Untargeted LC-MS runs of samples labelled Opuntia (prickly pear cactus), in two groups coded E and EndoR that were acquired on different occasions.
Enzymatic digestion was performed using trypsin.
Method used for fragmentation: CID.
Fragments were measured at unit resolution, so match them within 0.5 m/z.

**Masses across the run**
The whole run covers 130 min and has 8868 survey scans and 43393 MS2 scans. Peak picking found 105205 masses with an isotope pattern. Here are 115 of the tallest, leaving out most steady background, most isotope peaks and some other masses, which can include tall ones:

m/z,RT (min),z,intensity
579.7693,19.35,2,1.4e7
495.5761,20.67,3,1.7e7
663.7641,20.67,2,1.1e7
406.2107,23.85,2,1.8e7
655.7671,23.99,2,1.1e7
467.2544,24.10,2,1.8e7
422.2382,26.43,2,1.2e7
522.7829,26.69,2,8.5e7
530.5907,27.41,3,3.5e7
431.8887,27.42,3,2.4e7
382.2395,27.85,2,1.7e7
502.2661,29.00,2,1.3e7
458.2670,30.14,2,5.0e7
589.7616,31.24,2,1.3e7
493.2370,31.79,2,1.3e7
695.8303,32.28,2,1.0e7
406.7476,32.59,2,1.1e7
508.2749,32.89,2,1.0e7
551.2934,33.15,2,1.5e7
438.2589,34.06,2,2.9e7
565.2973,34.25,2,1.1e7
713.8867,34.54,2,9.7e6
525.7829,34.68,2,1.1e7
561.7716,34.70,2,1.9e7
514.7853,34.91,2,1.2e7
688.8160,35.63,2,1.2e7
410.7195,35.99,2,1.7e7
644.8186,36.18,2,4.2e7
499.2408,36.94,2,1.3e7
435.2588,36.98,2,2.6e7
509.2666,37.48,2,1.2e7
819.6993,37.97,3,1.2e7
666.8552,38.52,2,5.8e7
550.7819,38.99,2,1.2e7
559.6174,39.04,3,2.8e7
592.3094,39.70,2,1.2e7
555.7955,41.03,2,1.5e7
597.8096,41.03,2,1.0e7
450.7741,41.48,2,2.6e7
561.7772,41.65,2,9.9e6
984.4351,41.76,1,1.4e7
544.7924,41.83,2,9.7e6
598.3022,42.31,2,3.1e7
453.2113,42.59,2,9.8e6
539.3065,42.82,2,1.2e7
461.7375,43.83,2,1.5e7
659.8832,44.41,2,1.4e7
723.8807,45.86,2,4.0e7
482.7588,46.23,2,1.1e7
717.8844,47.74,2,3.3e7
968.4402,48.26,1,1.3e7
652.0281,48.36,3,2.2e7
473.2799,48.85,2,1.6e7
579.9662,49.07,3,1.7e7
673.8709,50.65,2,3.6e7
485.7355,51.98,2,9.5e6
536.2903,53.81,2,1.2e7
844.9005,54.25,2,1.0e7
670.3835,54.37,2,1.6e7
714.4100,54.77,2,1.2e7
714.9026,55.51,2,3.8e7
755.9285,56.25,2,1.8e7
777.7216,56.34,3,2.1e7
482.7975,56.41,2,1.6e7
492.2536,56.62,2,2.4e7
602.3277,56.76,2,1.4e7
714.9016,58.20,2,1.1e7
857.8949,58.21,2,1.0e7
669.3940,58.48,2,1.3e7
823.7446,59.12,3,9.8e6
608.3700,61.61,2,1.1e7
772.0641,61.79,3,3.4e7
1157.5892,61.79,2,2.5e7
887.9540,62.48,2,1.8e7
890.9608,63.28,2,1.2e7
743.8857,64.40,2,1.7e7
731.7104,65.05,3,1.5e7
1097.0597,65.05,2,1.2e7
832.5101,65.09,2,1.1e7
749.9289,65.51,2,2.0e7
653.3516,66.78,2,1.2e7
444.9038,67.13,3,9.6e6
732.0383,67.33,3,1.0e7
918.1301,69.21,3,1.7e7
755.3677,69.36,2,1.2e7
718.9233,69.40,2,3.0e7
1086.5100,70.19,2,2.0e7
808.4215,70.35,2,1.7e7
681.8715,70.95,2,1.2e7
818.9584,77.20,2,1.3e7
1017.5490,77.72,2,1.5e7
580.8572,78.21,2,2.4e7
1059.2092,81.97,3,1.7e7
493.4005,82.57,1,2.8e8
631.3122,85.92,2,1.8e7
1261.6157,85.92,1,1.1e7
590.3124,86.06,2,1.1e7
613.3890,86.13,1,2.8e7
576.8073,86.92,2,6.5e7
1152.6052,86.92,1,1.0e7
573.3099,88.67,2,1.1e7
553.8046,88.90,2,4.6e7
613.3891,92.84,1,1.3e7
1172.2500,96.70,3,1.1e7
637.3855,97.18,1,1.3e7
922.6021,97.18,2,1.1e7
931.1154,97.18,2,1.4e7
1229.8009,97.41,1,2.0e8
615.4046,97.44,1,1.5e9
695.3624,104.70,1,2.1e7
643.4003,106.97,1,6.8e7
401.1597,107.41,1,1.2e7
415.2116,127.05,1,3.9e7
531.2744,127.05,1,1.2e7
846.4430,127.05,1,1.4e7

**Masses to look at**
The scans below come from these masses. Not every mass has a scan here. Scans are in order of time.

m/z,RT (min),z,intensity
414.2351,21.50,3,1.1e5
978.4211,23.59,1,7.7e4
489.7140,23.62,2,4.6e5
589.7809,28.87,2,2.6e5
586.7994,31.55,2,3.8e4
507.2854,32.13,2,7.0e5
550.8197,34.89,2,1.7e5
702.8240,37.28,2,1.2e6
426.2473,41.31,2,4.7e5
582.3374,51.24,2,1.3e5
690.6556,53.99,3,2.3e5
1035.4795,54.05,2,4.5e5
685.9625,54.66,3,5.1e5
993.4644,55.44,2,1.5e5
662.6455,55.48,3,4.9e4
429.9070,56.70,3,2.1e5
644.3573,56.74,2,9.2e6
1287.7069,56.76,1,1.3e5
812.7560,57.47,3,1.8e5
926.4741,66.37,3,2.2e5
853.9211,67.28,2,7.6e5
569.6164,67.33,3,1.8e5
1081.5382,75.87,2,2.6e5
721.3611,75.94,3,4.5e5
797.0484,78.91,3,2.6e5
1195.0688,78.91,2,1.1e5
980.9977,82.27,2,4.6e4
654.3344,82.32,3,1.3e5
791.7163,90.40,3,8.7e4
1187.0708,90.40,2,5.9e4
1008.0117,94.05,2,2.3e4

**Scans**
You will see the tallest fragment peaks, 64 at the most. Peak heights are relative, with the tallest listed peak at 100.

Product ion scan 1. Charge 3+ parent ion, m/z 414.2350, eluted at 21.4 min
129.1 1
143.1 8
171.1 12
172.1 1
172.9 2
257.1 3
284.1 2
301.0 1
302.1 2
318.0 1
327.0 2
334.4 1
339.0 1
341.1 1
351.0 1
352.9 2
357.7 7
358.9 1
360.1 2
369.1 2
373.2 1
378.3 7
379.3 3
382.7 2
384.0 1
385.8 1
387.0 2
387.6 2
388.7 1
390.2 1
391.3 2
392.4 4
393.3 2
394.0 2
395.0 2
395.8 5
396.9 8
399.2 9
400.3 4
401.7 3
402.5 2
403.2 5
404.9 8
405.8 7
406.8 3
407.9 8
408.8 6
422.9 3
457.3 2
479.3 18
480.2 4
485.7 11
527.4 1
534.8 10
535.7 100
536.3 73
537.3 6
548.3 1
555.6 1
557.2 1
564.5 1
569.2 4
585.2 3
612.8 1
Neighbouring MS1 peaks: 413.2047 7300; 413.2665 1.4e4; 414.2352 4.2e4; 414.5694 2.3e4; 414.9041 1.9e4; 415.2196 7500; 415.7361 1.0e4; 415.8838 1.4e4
Proposed peptides:
1. AVLDKDLVDPR, 75%
Annotation: a2 (143.1); b2 (171.1); b7²⁺ (378.3); b4 (399.2); y8²⁺ (479.3); b9²⁺ (485.7); y9²⁺ (535.7)

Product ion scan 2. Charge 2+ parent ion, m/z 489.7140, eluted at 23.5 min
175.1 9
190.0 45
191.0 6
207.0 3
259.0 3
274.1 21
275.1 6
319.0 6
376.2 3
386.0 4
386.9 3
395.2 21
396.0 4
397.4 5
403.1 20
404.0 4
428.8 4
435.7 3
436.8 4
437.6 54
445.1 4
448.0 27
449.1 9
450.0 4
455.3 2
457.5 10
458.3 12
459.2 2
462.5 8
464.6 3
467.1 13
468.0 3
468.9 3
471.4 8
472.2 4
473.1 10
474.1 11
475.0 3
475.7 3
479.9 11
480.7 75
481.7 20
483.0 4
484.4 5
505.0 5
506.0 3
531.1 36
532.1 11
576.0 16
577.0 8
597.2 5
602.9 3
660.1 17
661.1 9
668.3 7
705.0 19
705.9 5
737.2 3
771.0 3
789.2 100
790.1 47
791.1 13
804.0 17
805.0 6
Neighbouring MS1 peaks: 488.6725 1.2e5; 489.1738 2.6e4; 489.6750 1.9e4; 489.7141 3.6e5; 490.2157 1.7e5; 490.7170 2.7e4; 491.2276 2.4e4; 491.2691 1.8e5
Proposed peptides:
1. (ac)-M(ox)EEGAEVR, 99%
Annotation: y1 (175.1); b1 (190.0); y2 (274.1); b2 (319.0); y7²⁺ (395.2); y3 (403.1); y3 iso1 (404.0); b3 (448.0); b3 iso1 (449.1); y4 (474.1); y4 iso1 (475.0); p-H2O²⁺ (480.7); b4 (505.0); y5 (531.1); y5 iso1 (532.1); b5 (576.0); b5 iso1 (577.0); y6 (660.1); y6 iso1 (661.1); b6 (705.0); b6 iso1 (705.9); y7 (789.2); y7 iso1 (790.1); b7 (804.0); b7 iso1 (805.0)

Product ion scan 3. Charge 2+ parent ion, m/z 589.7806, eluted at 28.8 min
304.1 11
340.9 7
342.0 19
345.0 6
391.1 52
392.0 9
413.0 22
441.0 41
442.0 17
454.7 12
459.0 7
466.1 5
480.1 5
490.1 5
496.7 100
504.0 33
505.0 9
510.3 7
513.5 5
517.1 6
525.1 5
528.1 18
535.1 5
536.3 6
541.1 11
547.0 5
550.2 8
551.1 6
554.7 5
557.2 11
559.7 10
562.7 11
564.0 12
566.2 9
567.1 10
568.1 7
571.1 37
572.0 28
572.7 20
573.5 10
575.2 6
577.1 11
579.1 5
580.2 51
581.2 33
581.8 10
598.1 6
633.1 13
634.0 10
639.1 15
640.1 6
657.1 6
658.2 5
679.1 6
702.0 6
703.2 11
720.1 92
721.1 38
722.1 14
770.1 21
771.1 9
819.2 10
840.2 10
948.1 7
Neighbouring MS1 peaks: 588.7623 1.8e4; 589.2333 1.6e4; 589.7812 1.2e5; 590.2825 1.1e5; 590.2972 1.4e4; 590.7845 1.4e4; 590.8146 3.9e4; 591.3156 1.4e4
Proposed peptides:
1. ETEVSELSER, 99%
Annotation: y2 (304.1); b3-H2O (342.0); y3 (391.1); y3 iso1 (392.0); b4-H2O (441.0); b4-H2O iso1 (442.0); b4 (459.0); y4 (504.0); y4 iso1 (505.0); y9²⁺ (525.1); b5-H2O (528.1); y5 (633.1); b6-H2O (657.1); y6-H2O (702.0); y6-NH3 (703.2); y6 (720.1); y6 iso1 (721.1); b7-H2O (770.1); b7-H2O iso1 (771.1); y7 (819.2)

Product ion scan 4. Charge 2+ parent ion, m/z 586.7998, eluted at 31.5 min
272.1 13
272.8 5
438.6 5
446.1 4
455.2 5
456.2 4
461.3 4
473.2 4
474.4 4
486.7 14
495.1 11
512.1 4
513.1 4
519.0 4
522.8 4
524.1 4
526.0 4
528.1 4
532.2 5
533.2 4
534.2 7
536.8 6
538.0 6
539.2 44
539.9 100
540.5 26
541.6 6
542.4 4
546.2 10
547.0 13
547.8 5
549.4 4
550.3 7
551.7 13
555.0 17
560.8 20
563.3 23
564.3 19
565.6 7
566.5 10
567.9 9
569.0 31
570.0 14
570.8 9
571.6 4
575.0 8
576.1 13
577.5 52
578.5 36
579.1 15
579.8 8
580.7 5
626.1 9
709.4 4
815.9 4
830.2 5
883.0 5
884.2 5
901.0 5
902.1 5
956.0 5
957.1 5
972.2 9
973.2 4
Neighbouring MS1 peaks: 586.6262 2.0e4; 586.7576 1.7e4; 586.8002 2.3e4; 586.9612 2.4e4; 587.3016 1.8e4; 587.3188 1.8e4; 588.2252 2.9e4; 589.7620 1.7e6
Proposed peptides: unknown

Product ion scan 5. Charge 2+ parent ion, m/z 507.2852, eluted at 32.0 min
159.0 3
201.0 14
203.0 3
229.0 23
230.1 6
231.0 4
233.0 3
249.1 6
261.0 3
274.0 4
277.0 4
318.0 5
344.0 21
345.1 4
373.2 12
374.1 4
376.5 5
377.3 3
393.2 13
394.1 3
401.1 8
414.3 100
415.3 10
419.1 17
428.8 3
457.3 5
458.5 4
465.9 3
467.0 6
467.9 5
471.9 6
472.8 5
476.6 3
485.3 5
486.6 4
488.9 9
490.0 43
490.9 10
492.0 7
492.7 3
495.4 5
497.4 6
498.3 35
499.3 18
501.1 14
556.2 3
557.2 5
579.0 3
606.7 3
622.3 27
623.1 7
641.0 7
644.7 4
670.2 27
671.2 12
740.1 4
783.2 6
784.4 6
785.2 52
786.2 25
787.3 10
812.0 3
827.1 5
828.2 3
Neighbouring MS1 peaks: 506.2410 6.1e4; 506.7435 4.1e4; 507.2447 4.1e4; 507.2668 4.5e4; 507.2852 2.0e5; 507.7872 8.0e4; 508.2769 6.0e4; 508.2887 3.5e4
Proposed peptides:
1. VEDPTVVVR, 99%
Annotation: a2 (201.0); b2 (229.0); y2 (274.0); b3 (344.0); y3 (373.2); y3 iso1 (374.1); y7²⁺ (393.2); p-H2O²⁺ (498.3); y5-NH3 (556.2); b6 (641.0); y6 (670.2); y6 iso1 (671.2); b7 (740.1); y7 (785.2); y7 iso1 (786.2)

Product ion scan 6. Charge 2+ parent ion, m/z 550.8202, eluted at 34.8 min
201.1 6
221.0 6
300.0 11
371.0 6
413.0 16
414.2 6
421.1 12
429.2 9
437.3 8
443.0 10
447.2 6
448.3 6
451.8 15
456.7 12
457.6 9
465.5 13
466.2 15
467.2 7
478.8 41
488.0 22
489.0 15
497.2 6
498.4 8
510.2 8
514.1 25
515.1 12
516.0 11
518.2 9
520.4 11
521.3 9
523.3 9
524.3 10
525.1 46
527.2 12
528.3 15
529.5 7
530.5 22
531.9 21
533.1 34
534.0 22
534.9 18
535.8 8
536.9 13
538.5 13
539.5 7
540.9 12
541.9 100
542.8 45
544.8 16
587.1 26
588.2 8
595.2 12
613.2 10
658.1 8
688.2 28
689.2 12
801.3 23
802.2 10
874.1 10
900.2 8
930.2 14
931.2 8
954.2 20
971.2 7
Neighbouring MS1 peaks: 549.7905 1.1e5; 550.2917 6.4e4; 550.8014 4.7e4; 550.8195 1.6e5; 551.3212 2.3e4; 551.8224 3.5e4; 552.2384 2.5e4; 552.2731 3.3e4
Proposed peptides:
1. AVELTVNQVK, 99%
Annotation: b3 (300.0); b4 (413.0); b4 iso1 (414.2); y4 (488.0); b5 (514.1); p-H2O²⁺ (541.9); y5 (587.1); y5 iso1 (588.2); b6-H2O (595.2); b6 (613.2); y6 (688.2); y6 iso1 (689.2); y7 (801.3); y7 iso1 (802.2); y8 (930.2); y8 iso1 (931.2); b9 (954.2)

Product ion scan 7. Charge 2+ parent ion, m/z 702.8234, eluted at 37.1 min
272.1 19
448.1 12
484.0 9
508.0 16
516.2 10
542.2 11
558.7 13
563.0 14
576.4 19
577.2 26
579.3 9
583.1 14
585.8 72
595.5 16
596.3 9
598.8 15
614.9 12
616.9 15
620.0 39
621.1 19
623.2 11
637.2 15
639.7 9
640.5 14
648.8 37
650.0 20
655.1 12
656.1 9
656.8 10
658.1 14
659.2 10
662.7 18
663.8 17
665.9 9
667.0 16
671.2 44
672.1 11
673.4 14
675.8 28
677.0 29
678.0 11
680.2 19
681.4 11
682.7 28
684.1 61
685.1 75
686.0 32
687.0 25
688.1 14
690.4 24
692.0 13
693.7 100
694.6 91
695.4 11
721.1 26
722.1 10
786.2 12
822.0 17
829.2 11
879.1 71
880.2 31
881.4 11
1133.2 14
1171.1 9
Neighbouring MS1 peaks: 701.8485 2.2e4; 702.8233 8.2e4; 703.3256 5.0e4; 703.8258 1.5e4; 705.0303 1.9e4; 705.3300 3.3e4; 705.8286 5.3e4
Proposed peptides:
1. SFSGFGTTGDTTAR, 99%
Annotation: y4 (448.1); b5-H2O (508.0); y11²⁺ (542.2); y5 (563.0); b6 (583.1); y12²⁺ (585.8); y6 (620.0); y6 iso1 (621.1); b7 (684.1); p-H2O²⁺ (693.7); y7 (721.1); y7 iso1 (722.1); y8 (822.0); y9 (879.1); y9 iso1 (880.2)

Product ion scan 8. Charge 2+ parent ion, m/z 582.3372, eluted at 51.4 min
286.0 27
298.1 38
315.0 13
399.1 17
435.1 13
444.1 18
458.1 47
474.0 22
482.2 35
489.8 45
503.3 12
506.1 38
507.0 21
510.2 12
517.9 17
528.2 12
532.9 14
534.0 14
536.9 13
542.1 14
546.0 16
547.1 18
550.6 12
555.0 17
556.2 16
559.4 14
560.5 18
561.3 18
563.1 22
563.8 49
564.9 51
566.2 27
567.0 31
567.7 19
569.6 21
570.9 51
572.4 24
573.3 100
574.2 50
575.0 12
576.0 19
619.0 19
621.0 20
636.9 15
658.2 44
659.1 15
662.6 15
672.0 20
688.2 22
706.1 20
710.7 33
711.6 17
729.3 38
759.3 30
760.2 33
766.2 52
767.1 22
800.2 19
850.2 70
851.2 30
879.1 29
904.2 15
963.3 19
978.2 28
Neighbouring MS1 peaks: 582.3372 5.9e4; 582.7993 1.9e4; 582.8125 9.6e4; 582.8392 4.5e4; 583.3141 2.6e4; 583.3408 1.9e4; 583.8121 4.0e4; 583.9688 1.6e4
Proposed peptides:
1. ISYAASLPTLK, 99%
Annotation: y5²⁺ (286.0); b4 (435.1); y4 (458.1); y9²⁺ (482.2); b5 (506.1); p-H2O²⁺ (573.3); y6 (658.2); y6 iso1 (659.1); b7-H2O (688.2); b7 (706.1); y7 (729.3); y9 (963.3)

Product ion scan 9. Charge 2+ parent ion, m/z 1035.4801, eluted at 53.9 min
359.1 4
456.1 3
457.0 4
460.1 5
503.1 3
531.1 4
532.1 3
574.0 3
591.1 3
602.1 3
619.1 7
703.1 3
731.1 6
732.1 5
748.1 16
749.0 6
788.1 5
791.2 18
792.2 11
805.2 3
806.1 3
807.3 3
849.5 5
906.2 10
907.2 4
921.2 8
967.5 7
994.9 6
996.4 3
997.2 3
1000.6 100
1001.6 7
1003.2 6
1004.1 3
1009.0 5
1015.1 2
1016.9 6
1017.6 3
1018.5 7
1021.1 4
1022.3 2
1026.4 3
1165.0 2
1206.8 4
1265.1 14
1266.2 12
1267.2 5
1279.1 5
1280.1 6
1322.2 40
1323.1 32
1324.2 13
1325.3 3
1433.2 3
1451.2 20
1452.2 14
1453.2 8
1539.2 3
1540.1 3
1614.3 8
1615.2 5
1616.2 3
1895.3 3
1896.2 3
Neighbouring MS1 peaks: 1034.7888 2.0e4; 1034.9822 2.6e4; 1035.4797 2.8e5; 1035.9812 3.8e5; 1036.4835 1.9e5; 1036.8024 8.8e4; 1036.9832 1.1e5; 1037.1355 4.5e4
Proposed peptides:
1. VENLYEGPM(ox)DDPYATAIR, 99%
Annotation: y3 (359.1); b4 (456.1); y4 (460.1); y5 (531.1); a5 (591.1); b5-NH3 (602.1); b5 (619.1); b6-NH3 (731.1); b6 (748.1); b6 iso1 (749.0); b7-NH3 (788.1); y7 (791.2); y7 iso1 (792.2); b7 (805.2); y8 (906.2); y8 iso1 (907.2); y16²⁺ (921.2); y9-H2O (1003.2); y11 (1265.1); y11 iso1 (1266.2); b11 (1279.1); y12 (1322.2); y12 iso1 (1323.1); y13-H2O (1433.2); y13 (1451.2); y13 iso1 (1452.2); b13 (1539.2); b13 iso1 (1540.1); y14 (1614.3); y14 iso1 (1615.2)

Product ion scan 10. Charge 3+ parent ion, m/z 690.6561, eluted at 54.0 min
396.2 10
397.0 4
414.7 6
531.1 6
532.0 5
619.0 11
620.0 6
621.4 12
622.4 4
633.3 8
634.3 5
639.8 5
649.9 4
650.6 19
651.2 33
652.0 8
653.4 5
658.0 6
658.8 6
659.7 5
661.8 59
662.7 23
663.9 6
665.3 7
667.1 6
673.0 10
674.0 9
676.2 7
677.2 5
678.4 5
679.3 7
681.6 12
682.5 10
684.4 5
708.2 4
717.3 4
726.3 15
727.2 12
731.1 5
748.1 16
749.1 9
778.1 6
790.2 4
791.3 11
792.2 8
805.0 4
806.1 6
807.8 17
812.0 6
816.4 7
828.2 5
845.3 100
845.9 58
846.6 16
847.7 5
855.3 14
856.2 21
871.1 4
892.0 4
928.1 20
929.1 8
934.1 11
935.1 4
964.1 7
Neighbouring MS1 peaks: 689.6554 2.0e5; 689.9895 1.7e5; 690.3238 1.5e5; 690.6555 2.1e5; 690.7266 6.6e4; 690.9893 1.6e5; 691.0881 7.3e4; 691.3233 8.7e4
Same neutral mass as scan 9, in a different charge state and at about the same time. Shared peaks include scan 9's b5, b6, b7, y5 and y7.
Proposed peptides:
1. VENLYEGPM(ox)DDPYATAIR, 90%
Annotation: y7²⁺ (396.2); y5 (531.1); b5 (619.0); y12²⁺ (661.8); y6-H2O (676.2); y13²⁺ (726.3); b6 (748.1); b6 iso1 (749.1); y7 (791.3); b7 (805.0); y14²⁺ (807.8); y15-H2O²⁺ (855.3); b15²⁺ (856.2)

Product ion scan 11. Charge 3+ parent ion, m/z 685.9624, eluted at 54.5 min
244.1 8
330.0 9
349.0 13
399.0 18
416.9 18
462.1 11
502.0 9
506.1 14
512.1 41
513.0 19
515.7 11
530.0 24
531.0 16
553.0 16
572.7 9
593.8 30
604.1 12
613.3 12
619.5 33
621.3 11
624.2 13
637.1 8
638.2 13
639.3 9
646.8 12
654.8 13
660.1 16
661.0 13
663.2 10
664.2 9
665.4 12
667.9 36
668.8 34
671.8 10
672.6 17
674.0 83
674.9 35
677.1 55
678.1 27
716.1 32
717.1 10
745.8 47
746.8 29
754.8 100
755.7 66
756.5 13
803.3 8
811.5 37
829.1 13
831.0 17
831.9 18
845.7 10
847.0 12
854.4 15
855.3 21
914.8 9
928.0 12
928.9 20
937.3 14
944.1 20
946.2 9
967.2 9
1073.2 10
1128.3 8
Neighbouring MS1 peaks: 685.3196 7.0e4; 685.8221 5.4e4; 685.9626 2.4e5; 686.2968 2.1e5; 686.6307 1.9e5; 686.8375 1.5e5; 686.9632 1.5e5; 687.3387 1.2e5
Proposed peptides: no confident match

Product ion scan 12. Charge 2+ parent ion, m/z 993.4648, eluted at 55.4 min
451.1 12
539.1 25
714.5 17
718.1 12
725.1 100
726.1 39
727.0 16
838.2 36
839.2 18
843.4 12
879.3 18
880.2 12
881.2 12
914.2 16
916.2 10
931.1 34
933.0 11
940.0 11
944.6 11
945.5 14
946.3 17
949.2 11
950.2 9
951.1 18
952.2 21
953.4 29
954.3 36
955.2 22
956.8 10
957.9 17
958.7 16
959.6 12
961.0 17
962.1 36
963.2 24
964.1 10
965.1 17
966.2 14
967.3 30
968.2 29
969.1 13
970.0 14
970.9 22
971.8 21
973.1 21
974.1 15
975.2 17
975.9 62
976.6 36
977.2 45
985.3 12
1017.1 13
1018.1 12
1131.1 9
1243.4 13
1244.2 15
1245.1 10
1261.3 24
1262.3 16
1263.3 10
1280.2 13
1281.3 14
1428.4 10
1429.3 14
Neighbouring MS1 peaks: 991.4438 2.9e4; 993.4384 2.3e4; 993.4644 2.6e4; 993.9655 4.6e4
Proposed peptides:
1. EVTDNFGSNALIGEGSYGR, 90%
Annotation: y5 (539.1); y7 (725.1); y7 iso1 (726.1); y8 (838.2); y8 iso1 (839.2); y17²⁺ (879.3); b9-H2O (946.3); b12-H2O (1243.4)

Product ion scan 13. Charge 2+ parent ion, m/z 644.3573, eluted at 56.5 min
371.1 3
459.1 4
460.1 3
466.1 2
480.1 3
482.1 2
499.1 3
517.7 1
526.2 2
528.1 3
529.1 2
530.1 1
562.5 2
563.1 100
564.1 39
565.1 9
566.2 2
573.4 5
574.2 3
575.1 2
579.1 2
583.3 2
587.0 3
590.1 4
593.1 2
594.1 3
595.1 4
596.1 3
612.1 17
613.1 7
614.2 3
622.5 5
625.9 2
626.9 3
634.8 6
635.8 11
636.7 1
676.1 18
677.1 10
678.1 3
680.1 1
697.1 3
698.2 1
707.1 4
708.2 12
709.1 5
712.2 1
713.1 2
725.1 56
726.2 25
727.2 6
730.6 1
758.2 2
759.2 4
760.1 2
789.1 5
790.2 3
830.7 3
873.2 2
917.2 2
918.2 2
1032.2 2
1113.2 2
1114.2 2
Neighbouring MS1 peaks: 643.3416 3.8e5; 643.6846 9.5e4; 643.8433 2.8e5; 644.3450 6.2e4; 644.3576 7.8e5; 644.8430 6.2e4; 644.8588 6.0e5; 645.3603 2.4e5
Proposed peptides:
1. AALDQLLPYQR, 99%
Annotation: b4 (371.1); y7²⁺ (459.1); b5 (499.1); y4 (563.1); y4 iso1 (564.1); b6-H2O (594.1); b6-NH3 (595.1); b6 (612.1); b6 iso1 (613.1); y5 (676.1); y5 iso1 (677.1); b7-H2O (707.1); b7-NH3 (708.2); b7-NH3 iso1 (709.1); b7 (725.1); b7 iso1 (726.2); y7 (917.2); y7 iso1 (918.2)

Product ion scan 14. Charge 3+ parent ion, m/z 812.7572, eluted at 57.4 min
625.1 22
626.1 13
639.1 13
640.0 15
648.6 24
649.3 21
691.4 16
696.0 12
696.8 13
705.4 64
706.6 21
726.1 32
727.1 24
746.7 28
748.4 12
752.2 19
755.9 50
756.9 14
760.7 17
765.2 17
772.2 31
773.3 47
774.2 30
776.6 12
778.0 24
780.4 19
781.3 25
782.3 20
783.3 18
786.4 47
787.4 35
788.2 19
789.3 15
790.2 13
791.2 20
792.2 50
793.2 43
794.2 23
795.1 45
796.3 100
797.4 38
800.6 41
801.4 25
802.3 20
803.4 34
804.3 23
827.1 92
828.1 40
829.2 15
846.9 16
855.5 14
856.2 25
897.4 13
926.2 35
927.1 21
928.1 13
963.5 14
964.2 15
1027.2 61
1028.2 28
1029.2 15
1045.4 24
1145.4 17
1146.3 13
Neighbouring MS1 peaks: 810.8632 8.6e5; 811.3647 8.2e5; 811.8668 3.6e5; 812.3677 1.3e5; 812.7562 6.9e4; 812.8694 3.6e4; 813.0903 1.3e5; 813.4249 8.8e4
Proposed peptides:
1. DGKPIQLTEGQEITVTTDYSIK, 99%
Annotation: y5 (625.1); b6 (639.1); b12²⁺ (648.6); b13²⁺ (705.4); y6 (726.1); b7 (752.2); b14²⁺ (755.9); y14²⁺ (792.2); y7 (827.1); y7 iso1 (828.1); y8 (926.2); y8 iso1 (927.1); y17²⁺ (963.5); b9-H2O or b18²⁺ (964.2); y9 (1027.2); y9 iso1 (1028.2); b19²⁺ (1045.4); b21²⁺ (1145.4)

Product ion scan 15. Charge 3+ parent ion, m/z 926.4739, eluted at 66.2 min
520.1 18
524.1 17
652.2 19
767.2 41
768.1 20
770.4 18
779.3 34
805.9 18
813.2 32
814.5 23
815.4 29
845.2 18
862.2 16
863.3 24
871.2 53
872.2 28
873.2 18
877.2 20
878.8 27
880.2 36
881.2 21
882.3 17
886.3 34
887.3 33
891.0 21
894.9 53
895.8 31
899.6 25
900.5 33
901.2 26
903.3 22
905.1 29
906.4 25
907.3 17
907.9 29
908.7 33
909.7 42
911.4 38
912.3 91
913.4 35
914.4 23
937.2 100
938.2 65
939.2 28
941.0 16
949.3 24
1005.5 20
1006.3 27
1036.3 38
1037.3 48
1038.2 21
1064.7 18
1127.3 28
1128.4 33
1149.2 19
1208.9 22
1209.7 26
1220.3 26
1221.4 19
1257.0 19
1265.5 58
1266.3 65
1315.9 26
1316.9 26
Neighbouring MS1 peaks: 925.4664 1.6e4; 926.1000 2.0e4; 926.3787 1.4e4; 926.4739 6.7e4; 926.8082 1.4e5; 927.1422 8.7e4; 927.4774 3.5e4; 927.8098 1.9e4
Proposed peptides:
1. KQETVEDVPC(cam)GNTVALVGLDQYITK, 99%
Annotation: y4 (524.1); y5 (652.2); y6 (767.2); y6 iso1 (768.1); b14²⁺ (779.3); b15²⁺ (814.5); y7-H2O or b16-H2O²⁺ (862.2); b16²⁺ (871.2); y7 (880.2); y7 iso1 (881.2); y8 (937.2); y8 iso1 (938.2); b18²⁺ (949.3); b19²⁺ (1006.3); y9 (1036.3); b21²⁺ (1127.3); b22²⁺ (1208.9); y11 (1220.3); y11 iso1 (1221.4); b23²⁺ (1265.5); b24²⁺ or y24-H2O²⁺ (1315.9)

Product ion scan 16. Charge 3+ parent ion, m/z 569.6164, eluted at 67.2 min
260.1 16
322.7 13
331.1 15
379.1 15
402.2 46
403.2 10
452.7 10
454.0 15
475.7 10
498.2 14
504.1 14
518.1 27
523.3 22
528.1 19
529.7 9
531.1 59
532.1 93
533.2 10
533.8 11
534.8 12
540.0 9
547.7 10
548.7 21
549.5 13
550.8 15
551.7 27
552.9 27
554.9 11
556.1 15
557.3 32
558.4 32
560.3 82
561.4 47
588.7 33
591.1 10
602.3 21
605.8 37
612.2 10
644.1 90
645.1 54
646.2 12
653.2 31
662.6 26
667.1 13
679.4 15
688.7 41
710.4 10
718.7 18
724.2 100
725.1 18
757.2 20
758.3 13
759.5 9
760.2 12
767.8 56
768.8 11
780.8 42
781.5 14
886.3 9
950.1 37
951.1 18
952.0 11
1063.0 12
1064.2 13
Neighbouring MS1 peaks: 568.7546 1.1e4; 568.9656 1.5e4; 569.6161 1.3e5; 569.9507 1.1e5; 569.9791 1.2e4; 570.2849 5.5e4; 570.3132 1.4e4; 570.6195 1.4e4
Proposed peptides:
1. ATDSESTEEILEAALK, 99%
Annotation: y2 (260.1); y6²⁺ (322.7); y3 (331.1); y7²⁺ (379.1); y4 (402.2); y4 iso1 (403.2); b9²⁺ (475.7); b5 (504.1); y5 (531.1); b10²⁺ (532.1); y10²⁺ (558.4); b11²⁺ (588.7); b6 (591.1); y11²⁺ (602.3); y6 (644.1); b12²⁺ (653.2); b13²⁺ (688.7); y13²⁺ (710.4); b14²⁺ (724.2); y7 (757.2); y14²⁺ (767.8); b15²⁺ (780.8); y8 (886.3); b9 (950.1); b9 iso1 (951.1)

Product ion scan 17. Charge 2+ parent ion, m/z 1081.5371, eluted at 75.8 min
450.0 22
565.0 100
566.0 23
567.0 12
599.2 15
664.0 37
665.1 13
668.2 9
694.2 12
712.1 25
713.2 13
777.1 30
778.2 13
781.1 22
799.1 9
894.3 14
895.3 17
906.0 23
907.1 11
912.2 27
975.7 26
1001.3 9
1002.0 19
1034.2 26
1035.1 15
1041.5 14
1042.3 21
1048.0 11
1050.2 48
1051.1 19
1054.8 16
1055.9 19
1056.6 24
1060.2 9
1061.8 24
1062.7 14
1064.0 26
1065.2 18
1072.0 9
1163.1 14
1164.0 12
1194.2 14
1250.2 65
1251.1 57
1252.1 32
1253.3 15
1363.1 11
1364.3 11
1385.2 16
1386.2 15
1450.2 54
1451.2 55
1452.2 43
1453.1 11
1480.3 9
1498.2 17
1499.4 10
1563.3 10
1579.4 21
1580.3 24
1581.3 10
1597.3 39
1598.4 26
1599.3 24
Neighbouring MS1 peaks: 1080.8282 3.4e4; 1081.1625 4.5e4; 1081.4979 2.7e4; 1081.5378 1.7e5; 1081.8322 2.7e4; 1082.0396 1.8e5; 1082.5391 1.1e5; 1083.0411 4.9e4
Proposed peptides:
1. IVTGDLISLSEQELVDC(cam)DR, 99%
Annotation: y3 (450.0); y4 (565.0); y4 iso1 (566.0); b6 (599.2); y5 (664.0); y5 iso1 (665.1); b7-H2O (694.2); b7 (712.1); b7 iso1 (713.2); y6 (777.1); y6 iso1 (778.2); b8-H2O (781.1); b8 (799.1); b9-H2O (894.3); y7 (906.0); y7 iso1 (907.1); b9 (912.2); y8 (1034.2); y8 iso1 (1035.1); y9 (1163.1); y9 iso1 (1164.0); y10 (1250.2); y10 iso1 (1251.1); y12 (1450.2); y13 (1563.3)

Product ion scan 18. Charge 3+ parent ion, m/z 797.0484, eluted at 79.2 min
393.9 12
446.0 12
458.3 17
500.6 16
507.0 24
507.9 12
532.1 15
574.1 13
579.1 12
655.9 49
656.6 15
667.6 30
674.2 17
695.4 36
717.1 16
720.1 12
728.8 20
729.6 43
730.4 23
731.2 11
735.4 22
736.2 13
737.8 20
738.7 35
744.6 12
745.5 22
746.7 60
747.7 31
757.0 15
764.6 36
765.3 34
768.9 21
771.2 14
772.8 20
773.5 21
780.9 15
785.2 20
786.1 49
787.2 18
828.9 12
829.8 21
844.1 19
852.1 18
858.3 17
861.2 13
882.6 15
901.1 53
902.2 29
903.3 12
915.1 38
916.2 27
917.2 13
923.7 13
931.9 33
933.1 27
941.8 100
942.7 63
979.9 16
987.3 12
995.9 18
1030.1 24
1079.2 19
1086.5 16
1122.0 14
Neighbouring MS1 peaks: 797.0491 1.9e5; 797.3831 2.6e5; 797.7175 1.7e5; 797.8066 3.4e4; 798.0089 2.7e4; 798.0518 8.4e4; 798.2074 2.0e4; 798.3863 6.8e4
Proposed peptides:
1. YDDLPEQAFYM(ox)VGGIDEVIAK, 90%
2. YDDLPEQSFYMVGGIDEVIAK, 10%
More than one sequence is compatible with the scan.
Annotation (best match): b3 or y7²⁺ (393.9); y10²⁺ (500.6); b4 (507.0); y11²⁺ (574.1); y12²⁺ (655.9); y6 (674.2); b11²⁺ (695.4); y13²⁺ (729.6); b12²⁺ (744.6); y14²⁺ (764.6); y15²⁺ (828.9); y8 (844.1); b15²⁺ (858.3); b7 (861.2); y9 (901.1); y9 iso1 (902.2); b8 (931.9); y17²⁺ (941.8); b9 (1079.2); b19²⁺ (1086.5); b20²⁺ (1122.0)

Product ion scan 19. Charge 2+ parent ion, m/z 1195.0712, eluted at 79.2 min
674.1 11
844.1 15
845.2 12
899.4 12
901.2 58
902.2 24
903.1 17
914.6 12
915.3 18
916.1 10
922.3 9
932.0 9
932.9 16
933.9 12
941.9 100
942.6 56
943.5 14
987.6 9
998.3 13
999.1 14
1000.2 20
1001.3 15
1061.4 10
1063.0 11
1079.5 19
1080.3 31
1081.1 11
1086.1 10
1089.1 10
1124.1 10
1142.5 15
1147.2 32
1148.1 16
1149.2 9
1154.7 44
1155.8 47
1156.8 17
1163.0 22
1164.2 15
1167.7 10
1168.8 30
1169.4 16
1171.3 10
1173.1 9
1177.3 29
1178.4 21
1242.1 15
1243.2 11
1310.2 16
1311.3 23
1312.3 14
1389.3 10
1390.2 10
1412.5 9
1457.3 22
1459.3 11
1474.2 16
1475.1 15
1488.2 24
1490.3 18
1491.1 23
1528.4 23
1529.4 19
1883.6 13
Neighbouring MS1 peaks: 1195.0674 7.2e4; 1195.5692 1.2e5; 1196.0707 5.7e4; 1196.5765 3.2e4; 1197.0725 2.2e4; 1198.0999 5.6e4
Same neutral mass as scan 18, at another charge and at about the same time. Shared peaks include scan 18's b8, y6, y8, y9 and y17²⁺.
Proposed peptides:
1. YDDLPEQAFYM(ox)VGGIDEVIAK, 99%
Annotation: y6 (674.1); y8 (844.1); y9 (901.2); y9 iso1 (902.2); b8 (932.0); y17²⁺ (941.9); y18²⁺ (998.3); y10 (1000.2); y10 iso1 (1001.3); y11 (1147.2); y11 iso1 (1148.1); b10 (1242.1); b10 iso1 (1243.2); y12 (1310.2); b11 (1389.3); b11 iso1 (1390.2); y13 (1457.3); b12 (1488.2); y14 (1528.4); y14 iso1 (1529.4)

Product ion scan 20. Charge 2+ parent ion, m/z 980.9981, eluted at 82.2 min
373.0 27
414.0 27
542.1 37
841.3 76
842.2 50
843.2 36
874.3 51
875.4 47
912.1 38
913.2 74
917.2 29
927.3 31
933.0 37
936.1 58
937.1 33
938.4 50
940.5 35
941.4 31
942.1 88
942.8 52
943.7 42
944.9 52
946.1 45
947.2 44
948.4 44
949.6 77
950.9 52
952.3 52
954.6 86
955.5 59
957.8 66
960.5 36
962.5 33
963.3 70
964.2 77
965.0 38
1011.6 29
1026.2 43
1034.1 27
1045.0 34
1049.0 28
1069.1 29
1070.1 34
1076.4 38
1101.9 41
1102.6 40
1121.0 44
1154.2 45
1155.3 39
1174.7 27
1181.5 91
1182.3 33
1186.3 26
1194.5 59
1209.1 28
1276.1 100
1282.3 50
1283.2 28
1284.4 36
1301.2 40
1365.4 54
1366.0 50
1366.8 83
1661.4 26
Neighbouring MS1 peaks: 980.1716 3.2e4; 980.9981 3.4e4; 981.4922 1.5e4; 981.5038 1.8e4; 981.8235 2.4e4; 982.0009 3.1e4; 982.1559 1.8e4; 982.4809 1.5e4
Proposed peptides:
1. SEAYDIQELADALQLGPK, 90%
Annotation: y4 (414.0); y5 (542.1); y8 (841.3); y8 iso1 (842.2); y9 (912.1); b8 (936.1); b8 iso1 (937.1); y11 (1154.2); y11 iso1 (1155.3); y12 (1282.3); y12 iso1 (1283.2)

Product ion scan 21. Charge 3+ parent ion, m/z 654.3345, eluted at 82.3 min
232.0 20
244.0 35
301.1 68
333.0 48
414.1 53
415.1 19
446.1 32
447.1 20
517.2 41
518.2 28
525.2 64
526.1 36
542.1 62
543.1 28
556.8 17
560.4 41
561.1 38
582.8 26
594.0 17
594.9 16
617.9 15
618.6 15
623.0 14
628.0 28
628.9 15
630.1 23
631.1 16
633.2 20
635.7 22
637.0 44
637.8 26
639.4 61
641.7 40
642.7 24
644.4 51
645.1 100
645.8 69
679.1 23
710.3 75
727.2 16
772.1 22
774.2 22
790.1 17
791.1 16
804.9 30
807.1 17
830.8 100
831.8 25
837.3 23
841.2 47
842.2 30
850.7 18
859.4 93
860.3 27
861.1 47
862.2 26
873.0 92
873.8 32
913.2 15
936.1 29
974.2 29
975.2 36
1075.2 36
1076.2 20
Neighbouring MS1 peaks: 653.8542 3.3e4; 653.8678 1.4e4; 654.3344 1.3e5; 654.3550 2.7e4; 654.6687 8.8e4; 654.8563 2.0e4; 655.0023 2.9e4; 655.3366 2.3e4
Proposed peptides:
1. SEAYDIQELADALQLGPK, 99%
Annotation: y2 (244.0); y3 (301.1); y4 (414.1); y4 iso1 (415.1); b9²⁺ (525.2); y5 (542.1); y5 iso1 (543.1); b10²⁺ (561.1); b11²⁺ (618.6); y12²⁺ (641.7); b6 (679.1); b13²⁺ (710.3); b14²⁺ (774.2); b15²⁺ (830.8); y15²⁺ (837.3); b16²⁺ (859.4); y16²⁺ (873.0)

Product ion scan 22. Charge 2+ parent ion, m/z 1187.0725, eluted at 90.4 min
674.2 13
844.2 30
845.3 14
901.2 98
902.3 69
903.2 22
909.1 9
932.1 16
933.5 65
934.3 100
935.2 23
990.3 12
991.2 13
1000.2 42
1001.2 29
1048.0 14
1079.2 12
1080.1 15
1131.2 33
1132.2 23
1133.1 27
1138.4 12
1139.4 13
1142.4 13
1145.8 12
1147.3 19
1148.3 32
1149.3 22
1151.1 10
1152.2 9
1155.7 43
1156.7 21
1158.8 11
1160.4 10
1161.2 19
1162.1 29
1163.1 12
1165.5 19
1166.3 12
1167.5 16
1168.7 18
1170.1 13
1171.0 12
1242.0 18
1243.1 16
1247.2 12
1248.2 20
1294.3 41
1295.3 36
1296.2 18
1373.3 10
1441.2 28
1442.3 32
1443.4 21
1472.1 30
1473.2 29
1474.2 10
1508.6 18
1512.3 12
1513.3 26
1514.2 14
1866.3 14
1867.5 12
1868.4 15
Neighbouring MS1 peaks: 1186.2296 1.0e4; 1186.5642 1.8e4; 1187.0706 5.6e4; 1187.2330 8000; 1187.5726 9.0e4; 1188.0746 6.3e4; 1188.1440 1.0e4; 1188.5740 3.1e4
Relative to scan 18, the neutral mass is about 15.99 Da lighter. Recurring here: scan 18's b8, b9, y6, y8 and y9.
Proposed peptides:
1. YDDLPEQAFYMVGGIDEVIAK, 99%
Annotation: y6 (674.2); y8 (844.2); y8 iso1 (845.3); y9 (901.2); y9 iso1 (902.3); b8 (932.1); y17²⁺ (934.3); y18²⁺ (990.3); y10 (1000.2); y10 iso1 (1001.2); y19²⁺ (1048.0); b9 (1079.2); y11 (1131.2); y11 iso1 (1132.2); y12 (1294.3); y12 iso1 (1295.3); b11 (1373.3); y14 or b13-NH3 (1512.3)

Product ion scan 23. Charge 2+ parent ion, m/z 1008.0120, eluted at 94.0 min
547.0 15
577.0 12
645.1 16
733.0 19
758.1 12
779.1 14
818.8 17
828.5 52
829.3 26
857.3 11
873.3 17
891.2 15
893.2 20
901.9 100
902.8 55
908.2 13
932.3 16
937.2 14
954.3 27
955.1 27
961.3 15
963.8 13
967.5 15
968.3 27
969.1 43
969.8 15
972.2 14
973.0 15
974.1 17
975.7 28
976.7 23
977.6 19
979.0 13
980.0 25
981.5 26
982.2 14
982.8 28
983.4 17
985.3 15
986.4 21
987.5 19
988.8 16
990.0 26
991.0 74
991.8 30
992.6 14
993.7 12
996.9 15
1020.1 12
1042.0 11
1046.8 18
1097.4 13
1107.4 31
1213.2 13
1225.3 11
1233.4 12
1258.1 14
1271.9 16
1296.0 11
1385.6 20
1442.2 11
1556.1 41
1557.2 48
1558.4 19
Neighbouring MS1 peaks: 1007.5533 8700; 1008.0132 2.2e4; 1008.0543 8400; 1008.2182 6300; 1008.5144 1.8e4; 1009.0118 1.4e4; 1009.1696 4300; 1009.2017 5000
Proposed peptides: unknown

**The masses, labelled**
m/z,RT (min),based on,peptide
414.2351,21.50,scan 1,AVLDKDLVDPR (uncertain)
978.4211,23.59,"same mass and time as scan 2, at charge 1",(ac)-M(ox)EEGAEVR
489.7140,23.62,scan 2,(ac)-M(ox)EEGAEVR
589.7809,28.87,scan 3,ETEVSELSER
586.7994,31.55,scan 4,unknown
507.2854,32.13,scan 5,VEDPTVVVR
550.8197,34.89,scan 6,AVELTVNQVK
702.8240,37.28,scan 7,SFSGFGTTGDTTAR
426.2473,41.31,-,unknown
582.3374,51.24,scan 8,ISYAASLPTLK
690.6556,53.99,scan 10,VENLYEGPM(ox)DDPYATAIR
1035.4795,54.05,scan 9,VENLYEGPM(ox)DDPYATAIR
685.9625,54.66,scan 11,unknown
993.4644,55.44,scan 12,EVTDNFGSNALIGEGSYGR
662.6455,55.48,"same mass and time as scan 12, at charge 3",EVTDNFGSNALIGEGSYGR
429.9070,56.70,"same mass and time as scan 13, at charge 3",AALDQLLPYQR
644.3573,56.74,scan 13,AALDQLLPYQR
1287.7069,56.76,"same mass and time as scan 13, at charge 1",AALDQLLPYQR
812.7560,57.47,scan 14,DGKPIQLTEGQEITVTTDYSIK
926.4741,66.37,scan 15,KQETVEDVPC(cam)GNTVALVGLDQYITK
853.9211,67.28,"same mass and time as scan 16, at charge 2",ATDSESTEEILEAALK
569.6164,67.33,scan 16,ATDSESTEEILEAALK
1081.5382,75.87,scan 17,IVTGDLISLSEQELVDC(cam)DR
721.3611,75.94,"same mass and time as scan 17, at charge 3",IVTGDLISLSEQELVDC(cam)DR
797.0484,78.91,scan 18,YDDLPEQAFYM(ox)VGGIDEVIAK
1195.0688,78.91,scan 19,YDDLPEQAFYM(ox)VGGIDEVIAK
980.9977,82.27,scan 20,SEAYDIQELADALQLGPK
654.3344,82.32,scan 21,SEAYDIQELADALQLGPK
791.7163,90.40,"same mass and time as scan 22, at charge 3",YDDLPEQAFYMVGGIDEVIAK
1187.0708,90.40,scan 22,YDDLPEQAFYMVGGIDEVIAK
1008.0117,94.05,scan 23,unknown